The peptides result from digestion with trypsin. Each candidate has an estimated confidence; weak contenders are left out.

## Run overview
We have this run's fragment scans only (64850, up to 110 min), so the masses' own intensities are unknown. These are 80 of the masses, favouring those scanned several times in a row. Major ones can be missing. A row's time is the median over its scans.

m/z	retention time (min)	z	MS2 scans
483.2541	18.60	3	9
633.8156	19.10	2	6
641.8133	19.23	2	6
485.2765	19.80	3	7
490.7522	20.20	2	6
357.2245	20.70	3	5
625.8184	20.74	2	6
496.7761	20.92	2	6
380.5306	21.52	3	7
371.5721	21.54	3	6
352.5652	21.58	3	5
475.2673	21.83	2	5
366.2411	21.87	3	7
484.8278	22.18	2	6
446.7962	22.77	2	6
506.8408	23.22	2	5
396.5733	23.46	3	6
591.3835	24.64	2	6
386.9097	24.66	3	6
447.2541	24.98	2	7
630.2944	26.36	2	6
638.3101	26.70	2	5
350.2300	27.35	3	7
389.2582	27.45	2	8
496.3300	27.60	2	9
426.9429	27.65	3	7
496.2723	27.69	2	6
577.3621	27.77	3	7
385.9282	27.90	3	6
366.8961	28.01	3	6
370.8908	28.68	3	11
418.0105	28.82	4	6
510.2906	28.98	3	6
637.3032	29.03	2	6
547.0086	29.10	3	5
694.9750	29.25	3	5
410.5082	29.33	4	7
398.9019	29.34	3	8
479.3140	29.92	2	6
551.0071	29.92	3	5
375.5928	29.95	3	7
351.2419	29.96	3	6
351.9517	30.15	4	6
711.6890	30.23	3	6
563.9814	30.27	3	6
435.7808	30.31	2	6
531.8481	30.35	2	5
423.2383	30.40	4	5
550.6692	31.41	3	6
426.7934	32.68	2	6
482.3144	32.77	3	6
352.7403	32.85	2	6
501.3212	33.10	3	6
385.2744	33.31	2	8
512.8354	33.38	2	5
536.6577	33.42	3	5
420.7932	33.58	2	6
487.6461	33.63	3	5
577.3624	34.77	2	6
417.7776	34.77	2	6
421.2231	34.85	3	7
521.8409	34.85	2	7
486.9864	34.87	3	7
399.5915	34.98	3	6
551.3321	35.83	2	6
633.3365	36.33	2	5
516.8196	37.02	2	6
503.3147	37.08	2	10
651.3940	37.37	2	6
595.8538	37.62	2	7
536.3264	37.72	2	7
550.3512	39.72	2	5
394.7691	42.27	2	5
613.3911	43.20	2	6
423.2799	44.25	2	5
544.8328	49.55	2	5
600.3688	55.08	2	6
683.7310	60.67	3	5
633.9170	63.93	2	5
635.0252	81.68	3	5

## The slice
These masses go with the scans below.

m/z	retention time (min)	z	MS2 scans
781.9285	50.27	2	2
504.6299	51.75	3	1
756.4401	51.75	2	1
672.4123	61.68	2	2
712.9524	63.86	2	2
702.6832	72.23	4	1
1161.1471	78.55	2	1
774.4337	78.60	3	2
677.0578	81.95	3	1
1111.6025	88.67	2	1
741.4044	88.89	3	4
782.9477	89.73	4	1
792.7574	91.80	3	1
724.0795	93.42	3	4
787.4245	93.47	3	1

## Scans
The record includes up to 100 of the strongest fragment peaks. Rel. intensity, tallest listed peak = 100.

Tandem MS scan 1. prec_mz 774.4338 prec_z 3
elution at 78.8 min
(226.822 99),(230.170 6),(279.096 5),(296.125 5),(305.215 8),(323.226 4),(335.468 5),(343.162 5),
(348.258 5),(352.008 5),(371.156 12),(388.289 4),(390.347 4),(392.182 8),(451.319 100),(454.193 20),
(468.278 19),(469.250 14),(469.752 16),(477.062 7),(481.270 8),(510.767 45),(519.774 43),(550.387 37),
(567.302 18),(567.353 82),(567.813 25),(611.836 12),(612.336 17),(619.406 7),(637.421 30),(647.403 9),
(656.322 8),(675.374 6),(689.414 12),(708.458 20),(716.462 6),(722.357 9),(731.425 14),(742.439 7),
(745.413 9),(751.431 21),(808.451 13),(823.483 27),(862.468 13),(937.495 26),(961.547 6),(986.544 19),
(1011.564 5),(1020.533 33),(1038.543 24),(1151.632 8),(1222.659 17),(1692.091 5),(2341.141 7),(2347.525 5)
Peak annotations:
451.319,y_1
550.387,y_2
1020.533,b_7-H2O
637.421,y_3
823.483,y_5
937.495,b_6
1038.543,b_7
751.431,b_4
708.458,y_4
468.278,b_1
986.544,y_6
1222.659,b_9
808.451,b_5
371.156,internal PSGE
1151.632,b_8
305.215,whole tag
392.182,internal IYD
619.406,y_3-H2O
279.096,internal YD
Suggested sequence: (+304.21)-YVPSGETLAIYDASVK(+304.21), 0.99

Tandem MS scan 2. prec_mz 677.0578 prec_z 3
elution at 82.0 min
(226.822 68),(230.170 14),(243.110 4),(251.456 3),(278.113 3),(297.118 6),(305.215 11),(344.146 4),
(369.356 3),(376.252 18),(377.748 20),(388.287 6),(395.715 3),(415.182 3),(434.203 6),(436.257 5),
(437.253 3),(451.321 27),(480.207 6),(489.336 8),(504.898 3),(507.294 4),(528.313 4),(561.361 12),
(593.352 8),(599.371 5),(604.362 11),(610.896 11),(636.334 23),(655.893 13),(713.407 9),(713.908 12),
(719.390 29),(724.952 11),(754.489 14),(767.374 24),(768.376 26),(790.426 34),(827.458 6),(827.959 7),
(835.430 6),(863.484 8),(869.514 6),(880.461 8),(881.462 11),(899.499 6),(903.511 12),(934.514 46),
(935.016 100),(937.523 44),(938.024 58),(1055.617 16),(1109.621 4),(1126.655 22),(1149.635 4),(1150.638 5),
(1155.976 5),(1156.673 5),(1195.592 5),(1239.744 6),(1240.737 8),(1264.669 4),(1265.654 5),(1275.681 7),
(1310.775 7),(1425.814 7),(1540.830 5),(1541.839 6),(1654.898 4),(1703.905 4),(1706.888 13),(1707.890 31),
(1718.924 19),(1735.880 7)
Peak annotations:
790.426,b_5
719.390,b_4
1126.655,y_7
377.748,y_3(2+)
376.252,b_1
1055.617,y_6
754.489,y_3
655.893,y_9(2+)
713.908,y_10(2+) isotope
903.511,b_6
305.215,whole tag
604.362,b_3
713.407,y_10(2+)
1240.737,y_8 isotope
489.336,b_2
1425.814,y_10
827.959,y_12(2+) isotope
1275.681,b_10
1310.775,y_9
827.458,y_12(2+)
869.514,y_4
1239.744,y_8
1541.839,y_11 isotope
1540.830,y_11
344.146,internal LDD
528.313,y_6(2+)
1109.621,y_7-NH3
415.182,internal LDDA
Suggested sequence: (+304.21)-ALDDAIASVDK(+304.21)FR, 0.99

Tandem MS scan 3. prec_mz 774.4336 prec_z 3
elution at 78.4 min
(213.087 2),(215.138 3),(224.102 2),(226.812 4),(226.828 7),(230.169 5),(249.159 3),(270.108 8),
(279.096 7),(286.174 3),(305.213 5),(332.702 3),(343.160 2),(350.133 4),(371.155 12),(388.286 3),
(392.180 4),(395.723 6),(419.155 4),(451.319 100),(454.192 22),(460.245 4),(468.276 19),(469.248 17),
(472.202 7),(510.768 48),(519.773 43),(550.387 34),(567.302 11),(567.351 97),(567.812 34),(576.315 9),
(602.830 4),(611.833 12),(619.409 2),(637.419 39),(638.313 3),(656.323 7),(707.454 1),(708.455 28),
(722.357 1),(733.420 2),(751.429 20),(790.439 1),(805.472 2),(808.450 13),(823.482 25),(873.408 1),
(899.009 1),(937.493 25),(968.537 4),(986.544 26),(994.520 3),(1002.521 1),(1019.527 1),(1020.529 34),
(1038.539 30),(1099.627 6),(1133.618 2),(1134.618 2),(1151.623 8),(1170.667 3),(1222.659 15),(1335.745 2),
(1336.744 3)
The same precursor as scan 1 and at about the same time. Shared peaks include that scan's b_8, b_9, y_1, y_2, y_3, y_4, y_5 and y_6.
Peak annotations:
451.319,y_1
567.351,b_2
637.419,y_3
550.387,y_2
1020.529,b_7-H2O
1038.539,b_7
708.455,y_4
986.544,y_6
937.493,b_6
823.482,y_5
751.429,b_4
468.276,b_1
1222.659,b_9
808.450,b_5
371.155,internal PSGE
1151.623,b_8
279.096,internal YD
472.202,internal PSGET
1099.627,y_7
305.213,whole tag
392.180,internal IYD
968.537,y_6-H2O
350.133,internal YDA
286.174,internal TLA
215.138,internal TL
1336.744,b_10 isotope
1170.667,y_8
733.420,b_4-H2O
1335.745,b_10
619.409,y_3-H2O
805.472,y_5-H2O
1134.618,b_8-H2O isotope
1133.618,b_8-H2O
790.439,b_5-H2O
Suggested sequence: (+304.21)-YVPSGETLAIYDASVK(+304.21), 0.99

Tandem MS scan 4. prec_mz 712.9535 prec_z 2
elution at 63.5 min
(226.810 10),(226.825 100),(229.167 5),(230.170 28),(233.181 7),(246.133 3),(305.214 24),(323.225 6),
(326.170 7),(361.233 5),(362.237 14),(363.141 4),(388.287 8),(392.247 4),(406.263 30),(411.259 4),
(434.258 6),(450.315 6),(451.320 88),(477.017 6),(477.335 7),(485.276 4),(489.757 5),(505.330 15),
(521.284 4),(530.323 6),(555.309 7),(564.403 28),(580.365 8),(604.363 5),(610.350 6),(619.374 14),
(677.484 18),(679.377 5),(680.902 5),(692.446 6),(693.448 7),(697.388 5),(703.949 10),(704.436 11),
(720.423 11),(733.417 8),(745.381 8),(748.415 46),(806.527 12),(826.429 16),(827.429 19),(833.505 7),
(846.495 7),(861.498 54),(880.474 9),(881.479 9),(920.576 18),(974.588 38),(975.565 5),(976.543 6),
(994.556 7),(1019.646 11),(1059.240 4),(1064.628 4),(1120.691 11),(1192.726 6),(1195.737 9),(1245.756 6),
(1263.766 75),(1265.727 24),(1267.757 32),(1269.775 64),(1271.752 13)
Peak annotations:
451.320,y_1
861.498,b_5
748.415,b_4
974.588,b_6
406.263,b_1
564.403,y_2
305.214,whole tag
920.576,y_5
677.484,y_3
505.330,b_2
619.374,b_3
806.527,y_4
704.436,parent-NH3(2+)
720.423,a_4
1019.646,y_6
703.949,parent-H2O(2+)
833.505,a_5
477.335,a_2
Suggested sequence: (+304.21)-TVNELIK(+304.21), 0.99

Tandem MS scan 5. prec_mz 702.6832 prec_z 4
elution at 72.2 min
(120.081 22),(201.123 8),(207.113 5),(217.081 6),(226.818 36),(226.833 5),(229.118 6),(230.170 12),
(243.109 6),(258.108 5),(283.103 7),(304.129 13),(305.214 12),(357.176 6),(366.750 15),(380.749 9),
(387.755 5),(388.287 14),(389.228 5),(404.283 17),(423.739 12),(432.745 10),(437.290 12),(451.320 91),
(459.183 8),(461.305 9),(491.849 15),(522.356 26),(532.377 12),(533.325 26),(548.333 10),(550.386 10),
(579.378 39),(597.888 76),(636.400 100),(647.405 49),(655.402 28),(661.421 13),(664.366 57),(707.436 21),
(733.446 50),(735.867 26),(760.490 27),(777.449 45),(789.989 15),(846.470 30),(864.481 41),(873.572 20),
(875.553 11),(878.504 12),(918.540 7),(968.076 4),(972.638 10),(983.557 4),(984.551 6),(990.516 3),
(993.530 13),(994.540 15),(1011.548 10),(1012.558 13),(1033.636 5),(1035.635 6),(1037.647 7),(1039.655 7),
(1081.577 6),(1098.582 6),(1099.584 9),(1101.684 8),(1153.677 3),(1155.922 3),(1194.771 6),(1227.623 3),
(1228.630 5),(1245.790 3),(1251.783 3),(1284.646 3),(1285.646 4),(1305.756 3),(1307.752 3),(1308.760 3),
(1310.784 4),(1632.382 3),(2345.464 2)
Peak annotations:
451.320,y_1
597.888,y_5(2+)
733.446,y_8(2+)
647.405,b_3
655.402,y_6(2+)
760.490,b_4
873.572,b_5
491.849,y_3(2+)
789.989,y_9(2+)
661.421,internal K(+304.21)DI
532.377,b_2
305.214,whole tag
437.290,b_5(2+)
550.386,y_2
972.638,b_6
380.749,b_4(2+)
1101.684,b_7
918.540,y_11(2+)
1194.771,y_5
357.176,internal VEQ
968.076,y_12(2+)
Suggested sequence: VK(+304.21)DIIVEQLGVDPDK(+304.21)VK(+304.21), 0.99

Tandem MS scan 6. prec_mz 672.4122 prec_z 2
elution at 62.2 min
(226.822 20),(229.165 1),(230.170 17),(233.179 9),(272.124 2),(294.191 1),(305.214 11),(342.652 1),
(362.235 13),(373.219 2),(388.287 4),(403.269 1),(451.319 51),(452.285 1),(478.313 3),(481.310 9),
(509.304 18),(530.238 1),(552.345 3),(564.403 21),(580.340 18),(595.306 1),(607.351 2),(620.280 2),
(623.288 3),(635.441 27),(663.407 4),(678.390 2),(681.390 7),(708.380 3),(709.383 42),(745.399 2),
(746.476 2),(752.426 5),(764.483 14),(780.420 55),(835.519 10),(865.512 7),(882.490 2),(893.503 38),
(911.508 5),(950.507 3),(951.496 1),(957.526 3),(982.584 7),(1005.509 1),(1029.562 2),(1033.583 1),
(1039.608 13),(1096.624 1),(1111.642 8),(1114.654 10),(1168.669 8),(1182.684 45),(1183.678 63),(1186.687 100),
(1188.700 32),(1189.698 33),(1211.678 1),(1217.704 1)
Peak annotations:
780.420,b_5
451.319,y_1
709.383,b_4
893.503,b_6
635.441,y_3
564.403,y_2
509.304,b_2
580.340,b_3
764.483,y_4
362.235,b_1
305.214,whole tag
835.519,y_5
481.310,a_2
982.584,y_6
865.512,a_6
681.390,a_4
752.426,a_5
663.407,parent-H2O(2+)
552.345,a_3
746.476,y_4-H2O
272.124,internal AEA
Suggested sequence: (+304.21)-GFAEAIK(+304.21), 0.99

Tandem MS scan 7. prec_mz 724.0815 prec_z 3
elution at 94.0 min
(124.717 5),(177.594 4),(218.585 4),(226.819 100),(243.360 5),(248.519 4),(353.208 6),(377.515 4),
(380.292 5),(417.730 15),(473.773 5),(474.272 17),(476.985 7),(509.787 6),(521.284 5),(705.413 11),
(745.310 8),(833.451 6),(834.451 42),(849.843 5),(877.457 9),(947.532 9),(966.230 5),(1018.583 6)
Peak annotations: nothing assigned
Suggested sequence: unidentified

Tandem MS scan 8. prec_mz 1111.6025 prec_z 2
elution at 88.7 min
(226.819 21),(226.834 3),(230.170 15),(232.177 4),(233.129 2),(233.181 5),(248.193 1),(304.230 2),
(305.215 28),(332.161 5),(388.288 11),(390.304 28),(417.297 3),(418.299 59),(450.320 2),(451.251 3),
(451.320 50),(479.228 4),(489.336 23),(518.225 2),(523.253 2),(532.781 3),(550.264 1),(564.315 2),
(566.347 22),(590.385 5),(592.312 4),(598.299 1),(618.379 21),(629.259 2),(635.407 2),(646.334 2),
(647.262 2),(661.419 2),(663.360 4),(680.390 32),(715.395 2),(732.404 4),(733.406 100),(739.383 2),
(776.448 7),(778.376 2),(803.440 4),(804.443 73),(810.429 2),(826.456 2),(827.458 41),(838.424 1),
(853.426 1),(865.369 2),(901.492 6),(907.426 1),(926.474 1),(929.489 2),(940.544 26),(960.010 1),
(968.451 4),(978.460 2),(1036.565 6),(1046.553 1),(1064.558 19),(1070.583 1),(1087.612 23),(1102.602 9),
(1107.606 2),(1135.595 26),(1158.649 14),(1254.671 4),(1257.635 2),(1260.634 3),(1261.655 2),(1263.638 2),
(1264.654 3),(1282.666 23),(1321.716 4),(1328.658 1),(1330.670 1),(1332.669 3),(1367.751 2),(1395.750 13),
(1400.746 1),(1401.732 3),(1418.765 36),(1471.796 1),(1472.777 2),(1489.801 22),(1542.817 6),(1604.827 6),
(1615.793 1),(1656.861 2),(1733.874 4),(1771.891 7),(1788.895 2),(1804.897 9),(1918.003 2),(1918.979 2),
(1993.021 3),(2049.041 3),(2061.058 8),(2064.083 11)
Peak annotations:
733.406,b_4
804.443,b_5
418.299,b_1
451.320,y_1
827.458,y_4
1418.765,y_9
680.390,y_3
305.215,whole tag
390.304,a_1
940.544,y_5
1135.595,b_8
1087.612,y_6
1282.666,b_9
489.336,b_2
1489.801,y_10
566.347,y_2
618.379,b_3
1064.558,b_7
1158.649,y_7
1395.750,b_10
1804.897,y_13
1102.602,parent-H2O(2+)
776.448,a_5
1771.891,b_13
1604.827,y_11
1036.565,a_7
1542.817,b_11
901.492,b_6
590.385,a_3
332.161,internal APY
663.360,y_3-NH3
479.228,internal PYAF
1254.671,a_9
1321.716,y_8
1733.874,y_12
592.312,internal PYAFL
1264.654,b_9-H2O
1401.732,y_9-NH3
1107.606,a_8
715.395,b_4-H2O
1656.861,b_12
739.383,internal PYAFLF
1472.777,y_10-NH3
810.429,y_4-NH3
1367.751,a_10
1070.583,y_6-NH3
1471.796,y_10-H2O
1046.553,b_7-H2O
1400.746,y_9-H2O
Suggested sequence: (+304.21)-IAEDAPYAFLFNDK(+304.21), 0.99

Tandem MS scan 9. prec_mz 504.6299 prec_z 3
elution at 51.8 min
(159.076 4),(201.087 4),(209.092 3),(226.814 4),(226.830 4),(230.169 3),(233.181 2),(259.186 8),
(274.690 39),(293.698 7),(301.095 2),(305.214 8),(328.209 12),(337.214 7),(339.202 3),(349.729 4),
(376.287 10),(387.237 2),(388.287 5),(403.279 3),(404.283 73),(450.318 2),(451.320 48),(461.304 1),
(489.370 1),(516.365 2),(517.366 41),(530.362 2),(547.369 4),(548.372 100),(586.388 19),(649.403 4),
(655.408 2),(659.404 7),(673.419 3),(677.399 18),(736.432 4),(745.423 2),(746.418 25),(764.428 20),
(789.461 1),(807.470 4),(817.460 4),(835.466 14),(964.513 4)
Peak annotations:
548.372,y_2
404.283,b_1
451.320,y_1
517.366,b_2
274.690,y_2(2+)
746.418,b_4-H2O
764.428,b_4
677.399,b_3
835.466,b_5
376.287,a_1
305.214,whole tag
659.404,y_3-H2O
649.403,a_3
964.513,b_6
807.470,a_5
817.460,b_5-H2O
159.076,internal SA
201.087,internal AE
736.432,a_4
530.362,y_2-H2O
489.370,a_2
Suggested sequence: (+304.21)-VIC(+57.02)SAEPK(+304.21), 0.99

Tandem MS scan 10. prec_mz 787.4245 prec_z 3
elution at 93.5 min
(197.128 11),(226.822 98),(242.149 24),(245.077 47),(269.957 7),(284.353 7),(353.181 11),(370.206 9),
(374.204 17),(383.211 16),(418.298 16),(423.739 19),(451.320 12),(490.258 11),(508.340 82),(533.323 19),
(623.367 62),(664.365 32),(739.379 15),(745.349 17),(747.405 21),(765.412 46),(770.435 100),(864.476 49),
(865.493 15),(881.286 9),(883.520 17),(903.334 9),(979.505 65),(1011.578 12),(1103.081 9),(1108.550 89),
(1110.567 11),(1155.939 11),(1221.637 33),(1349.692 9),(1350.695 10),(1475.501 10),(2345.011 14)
Peak annotations:
770.435,y_4
1108.550,b_7
508.340,y_2
979.505,b_6
623.367,y_3
864.476,b_5
245.077,internal DE
765.412,b_4
1221.637,b_8
664.365,b_3
242.149,internal LQ
747.405,b_4-H2O
533.323,b_2
883.520,y_5
418.298,b_1
451.320,y_1
1011.578,y_6
1350.695,b_9 isotope
1349.692,b_9
370.206,internal LQQ
Suggested sequence: (+304.21)-LDMTVDELQQIFDGK(+304.21), 0.99

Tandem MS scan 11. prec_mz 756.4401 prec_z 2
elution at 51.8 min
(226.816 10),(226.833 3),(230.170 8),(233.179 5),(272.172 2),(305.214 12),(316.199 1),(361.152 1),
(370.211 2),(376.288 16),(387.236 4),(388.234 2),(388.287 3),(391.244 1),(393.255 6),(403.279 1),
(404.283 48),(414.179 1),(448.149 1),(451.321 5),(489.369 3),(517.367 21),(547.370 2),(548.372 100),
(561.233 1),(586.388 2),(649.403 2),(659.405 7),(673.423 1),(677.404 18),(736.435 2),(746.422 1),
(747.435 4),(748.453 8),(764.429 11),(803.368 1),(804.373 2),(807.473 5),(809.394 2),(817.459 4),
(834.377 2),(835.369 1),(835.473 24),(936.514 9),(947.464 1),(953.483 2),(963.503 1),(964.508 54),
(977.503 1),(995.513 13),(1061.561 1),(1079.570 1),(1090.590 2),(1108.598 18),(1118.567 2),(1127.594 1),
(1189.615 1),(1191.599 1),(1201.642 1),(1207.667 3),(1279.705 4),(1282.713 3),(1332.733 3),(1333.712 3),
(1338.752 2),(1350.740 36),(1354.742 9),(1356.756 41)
The same neutral mass as scan 9, in a different charge state and at about the same time. Shared peaks include scan 9's b_1, b_2, b_3, b_4, b_5, b_6, y_1 and y_2.
Peak annotations:
548.372,y_2
964.508,b_6
404.283,b_1
835.473,b_5
517.367,b_2
677.404,b_3
1108.598,y_7
376.288,a_1
995.513,y_6
305.214,whole tag
764.429,b_4
936.514,a_6
748.453,y_4
659.405,y_3-H2O
451.321,y_1
807.473,a_5
747.435,parent-H2O(2+)
817.459,b_5-H2O
489.369,a_2
649.403,a_3
736.435,a_4
1090.590,y_7-H2O
448.149,internal C(+57.02)SAE
746.422,b_4-H2O
1061.561,b_7
361.152,internal IC(+57.02)S
977.503,y_6-H2O
Suggested sequence: (+304.21)-VIC(+57.02)SAEPK(+304.21), 0.99

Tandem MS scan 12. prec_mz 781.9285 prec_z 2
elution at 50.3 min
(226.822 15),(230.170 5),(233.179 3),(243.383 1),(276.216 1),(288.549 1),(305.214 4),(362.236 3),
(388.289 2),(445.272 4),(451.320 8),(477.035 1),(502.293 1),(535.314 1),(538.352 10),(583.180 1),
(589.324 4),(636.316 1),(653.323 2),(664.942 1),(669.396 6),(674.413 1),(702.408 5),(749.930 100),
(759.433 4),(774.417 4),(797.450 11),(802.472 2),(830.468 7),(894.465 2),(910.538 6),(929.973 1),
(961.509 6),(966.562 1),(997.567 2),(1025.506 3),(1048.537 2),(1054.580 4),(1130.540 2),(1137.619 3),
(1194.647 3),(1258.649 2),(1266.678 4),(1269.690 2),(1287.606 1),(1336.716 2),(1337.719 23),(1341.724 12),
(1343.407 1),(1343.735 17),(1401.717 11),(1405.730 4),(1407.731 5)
Peak annotations:
749.930,parent-CH4SO(2+)
797.450,y_5
538.352,y_2
451.320,y_1
830.468,b_7-CH4SO
910.538,y_6
669.396,y_3
961.509,b_8-CH4SO
702.408,b_5-CH4SO
1054.580,y_8
759.433,b_6-CH4SO
305.214,whole tag
589.324,b_4-CH4SO
445.272,b_2-CH4SO
1137.619,y_9-CH4SO
362.236,b_1
1025.506,b_8
894.465,b_7
1048.537,b_9-CH4SO
653.323,b_4
997.567,y_7
502.293,b_3-CH4SO
Suggested sequence: (+304.21)-GM(+15.99)GSLGAMSK(+304.21), 0.99

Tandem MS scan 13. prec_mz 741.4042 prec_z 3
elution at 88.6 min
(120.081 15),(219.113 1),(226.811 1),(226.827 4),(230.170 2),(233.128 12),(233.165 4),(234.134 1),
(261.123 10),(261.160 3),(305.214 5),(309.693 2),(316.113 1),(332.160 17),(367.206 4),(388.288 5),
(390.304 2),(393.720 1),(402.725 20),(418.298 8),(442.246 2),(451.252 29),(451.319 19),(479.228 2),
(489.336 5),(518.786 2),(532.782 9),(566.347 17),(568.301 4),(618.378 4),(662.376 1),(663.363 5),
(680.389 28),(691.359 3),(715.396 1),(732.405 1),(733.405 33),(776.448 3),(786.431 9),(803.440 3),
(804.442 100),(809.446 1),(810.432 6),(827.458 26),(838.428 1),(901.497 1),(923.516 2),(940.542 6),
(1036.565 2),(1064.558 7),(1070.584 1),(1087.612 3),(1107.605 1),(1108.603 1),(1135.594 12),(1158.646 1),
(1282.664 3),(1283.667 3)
The same neutral mass as scan 8, at another charge and at about the same time. Recurring here: scan 8's b_9, y_1, y_2, y_3, y_4, y_5, y_6 and y_7.
Peak annotations:
804.442,b_5
733.405,b_4
680.389,y_3
827.458,y_4
451.319,y_1
566.347,y_2
332.160,internal APY
120.081,imm F
1135.594,b_8
233.128,internal PY-CO
261.123,internal PY
786.431,b_5-H2O
418.298,b_1
1064.558,b_7
940.542,y_5
810.432,y_4-NH3
305.214,whole tag
489.336,b_2
663.363,y_3-NH3
233.165,internal FL-CO
618.378,b_3
1283.667,b_9 isotope
261.160,internal FL
1282.664,b_9
776.448,a_5
1087.612,y_6
923.516,y_5-NH3
479.228,internal PYAF
1036.565,a_7
390.304,a_1
219.113,internal AF
316.113,internal AED
715.396,b_4-H2O
809.446,y_4-H2O
1108.603,a_8 isotope
1107.605,a_8
1158.646,y_7
901.497,b_6
1070.584,y_6-NH3
662.376,y_3-H2O
Suggested sequence: (+304.21)-IAEDAPYAFLFNDK(+304.21), 0.99

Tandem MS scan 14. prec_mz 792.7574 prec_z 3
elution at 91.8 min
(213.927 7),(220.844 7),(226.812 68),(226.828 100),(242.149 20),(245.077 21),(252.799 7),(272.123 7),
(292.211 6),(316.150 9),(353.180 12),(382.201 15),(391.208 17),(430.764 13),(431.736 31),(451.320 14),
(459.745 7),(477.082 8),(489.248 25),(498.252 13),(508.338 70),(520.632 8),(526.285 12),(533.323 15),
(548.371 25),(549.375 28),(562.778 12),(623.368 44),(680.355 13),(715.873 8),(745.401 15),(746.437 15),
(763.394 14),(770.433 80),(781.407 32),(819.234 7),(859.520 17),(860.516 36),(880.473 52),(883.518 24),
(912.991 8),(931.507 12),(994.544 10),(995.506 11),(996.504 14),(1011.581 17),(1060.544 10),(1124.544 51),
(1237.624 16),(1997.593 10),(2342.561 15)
Against scan 10, this peptide measures about 16.00 Da heavier. Recurring here: that scan's b_2, y_1, y_2, y_3, y_4, y_5 and y_6. Shifted by that mass: scan 10's b_3 to 680.355, b_4 to 781.407, b_5 to 880.473, b_6 to 995.506, b_7 to 1124.544.
Peak annotations:
770.433,y_4
508.338,y_2
880.473,b_5
1124.544,b_7
623.368,y_3
781.407,b_4
883.518,y_5
245.077,internal DE
242.149,internal LQ
1011.581,y_6
1237.624,b_8
533.323,b_2
451.320,y_1
763.394,b_4-H2O
680.355,b_3
931.507,b_6-CH4SO
995.506,b_6
1060.544,b_7-CH4SO
994.544,y_6-NH3
316.150,internal TVD
Suggested sequence: (+304.21)-LDM(+15.99)TVDELQQIFDGK(+304.21), 0.99

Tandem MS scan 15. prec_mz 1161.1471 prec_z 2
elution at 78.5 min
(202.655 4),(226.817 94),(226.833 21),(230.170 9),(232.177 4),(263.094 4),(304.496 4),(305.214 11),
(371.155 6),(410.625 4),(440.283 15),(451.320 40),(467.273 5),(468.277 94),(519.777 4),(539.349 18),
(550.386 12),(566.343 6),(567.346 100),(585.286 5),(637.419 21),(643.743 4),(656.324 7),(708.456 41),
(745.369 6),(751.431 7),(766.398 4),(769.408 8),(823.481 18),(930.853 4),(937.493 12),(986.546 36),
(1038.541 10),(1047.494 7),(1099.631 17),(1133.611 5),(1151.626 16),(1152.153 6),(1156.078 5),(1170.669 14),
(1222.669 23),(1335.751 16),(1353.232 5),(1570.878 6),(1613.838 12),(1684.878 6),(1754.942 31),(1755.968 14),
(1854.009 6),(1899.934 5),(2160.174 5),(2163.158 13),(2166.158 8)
Same neutral mass as scan 1, at another charge and at about the same time. Recurring here: that scan's b_8, b_9, y_1, y_2, y_3, y_4, y_5 and y_6.
Peak annotations:
567.346,b_2
468.277,b_1
708.456,y_4
451.320,y_1
986.546,y_6
1754.942,y_14
1222.669,b_9
637.419,y_3
539.349,a_2
823.481,y_5
1099.631,y_7
1151.626,b_8
1335.751,b_10
440.283,a_1
1170.669,y_8
937.493,b_6
1613.838,b_12
550.386,y_2
305.214,whole tag
1038.541,b_7
751.431,b_4
1854.009,y_15
371.155,internal PSGE
1570.878,y_12
1684.878,b_13
585.286,internal PSGETL
1133.611,b_8-H2O
Suggested sequence: (+304.21)-YVPSGETLAIYDASVK(+304.21), 0.99

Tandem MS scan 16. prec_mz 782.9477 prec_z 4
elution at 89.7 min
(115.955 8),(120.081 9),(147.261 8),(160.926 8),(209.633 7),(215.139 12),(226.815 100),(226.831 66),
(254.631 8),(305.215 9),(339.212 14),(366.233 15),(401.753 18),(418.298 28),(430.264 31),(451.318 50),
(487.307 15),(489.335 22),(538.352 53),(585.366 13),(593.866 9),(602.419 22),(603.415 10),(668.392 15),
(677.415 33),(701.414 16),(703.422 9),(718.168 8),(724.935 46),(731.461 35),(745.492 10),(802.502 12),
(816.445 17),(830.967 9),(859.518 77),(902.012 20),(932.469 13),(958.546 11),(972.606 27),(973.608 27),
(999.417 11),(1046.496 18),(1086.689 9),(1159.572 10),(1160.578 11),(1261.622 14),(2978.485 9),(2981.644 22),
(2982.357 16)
Peak annotations:
451.318,y_1
724.935,b_8(2+)
677.415,y_3
418.298,b_1
902.012,b_12(2+)
668.392,b_7(2+)
339.212,y_3(2+)
958.546,b_13(2+)
603.415,internal GK(+304.21)L
830.967,b_10(2+)
305.215,whole tag
120.081,imm F
Suggested sequence: (+304.21)-IPDTDGK(+304.21)LPDAAIFLFEPEK(+304.21), 0.90
Probable second peptide in the scan: (+304.21)-LALEAGLLTLDDDYSK(+304.21) (3+), giving b_2 489.335, y_2 538.352, b_3 602.419, y_3 701.414, b_4 731.461, b_5 802.502, y_4 816.445, b_6 859.518, b_7 972.606, y_6 1046.496

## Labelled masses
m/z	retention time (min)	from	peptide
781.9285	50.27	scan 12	(+304.21)-GM(+15.99)GSLGAMSK(+304.21)
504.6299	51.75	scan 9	(+304.21)-VIC(+57.02)SAEPK(+304.21)
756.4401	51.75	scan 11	(+304.21)-VIC(+57.02)SAEPK(+304.21)
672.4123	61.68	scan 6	(+304.21)-GFAEAIK(+304.21)
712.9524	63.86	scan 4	(+304.21)-TVNELIK(+304.21)
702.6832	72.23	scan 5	VK(+304.21)DIIVEQLGVDPDK(+304.21)VK(+304.21)
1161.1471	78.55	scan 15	(+304.21)-YVPSGETLAIYDASVK(+304.21)
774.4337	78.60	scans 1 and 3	(+304.21)-YVPSGETLAIYDASVK(+304.21)
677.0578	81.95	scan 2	(+304.21)-ALDDAIASVDK(+304.21)FR
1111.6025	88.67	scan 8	(+304.21)-IAEDAPYAFLFNDK(+304.21)
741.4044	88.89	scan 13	(+304.21)-IAEDAPYAFLFNDK(+304.21)
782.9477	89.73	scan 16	(+304.21)-IPDTDGK(+304.21)LPDAAIFLFEPEK(+304.21)
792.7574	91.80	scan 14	(+304.21)-LDM(+15.99)TVDELQQIFDGK(+304.21)
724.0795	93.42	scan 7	unassigned
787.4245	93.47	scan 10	(+304.21)-LDMTVDELQQIFDGK(+304.21)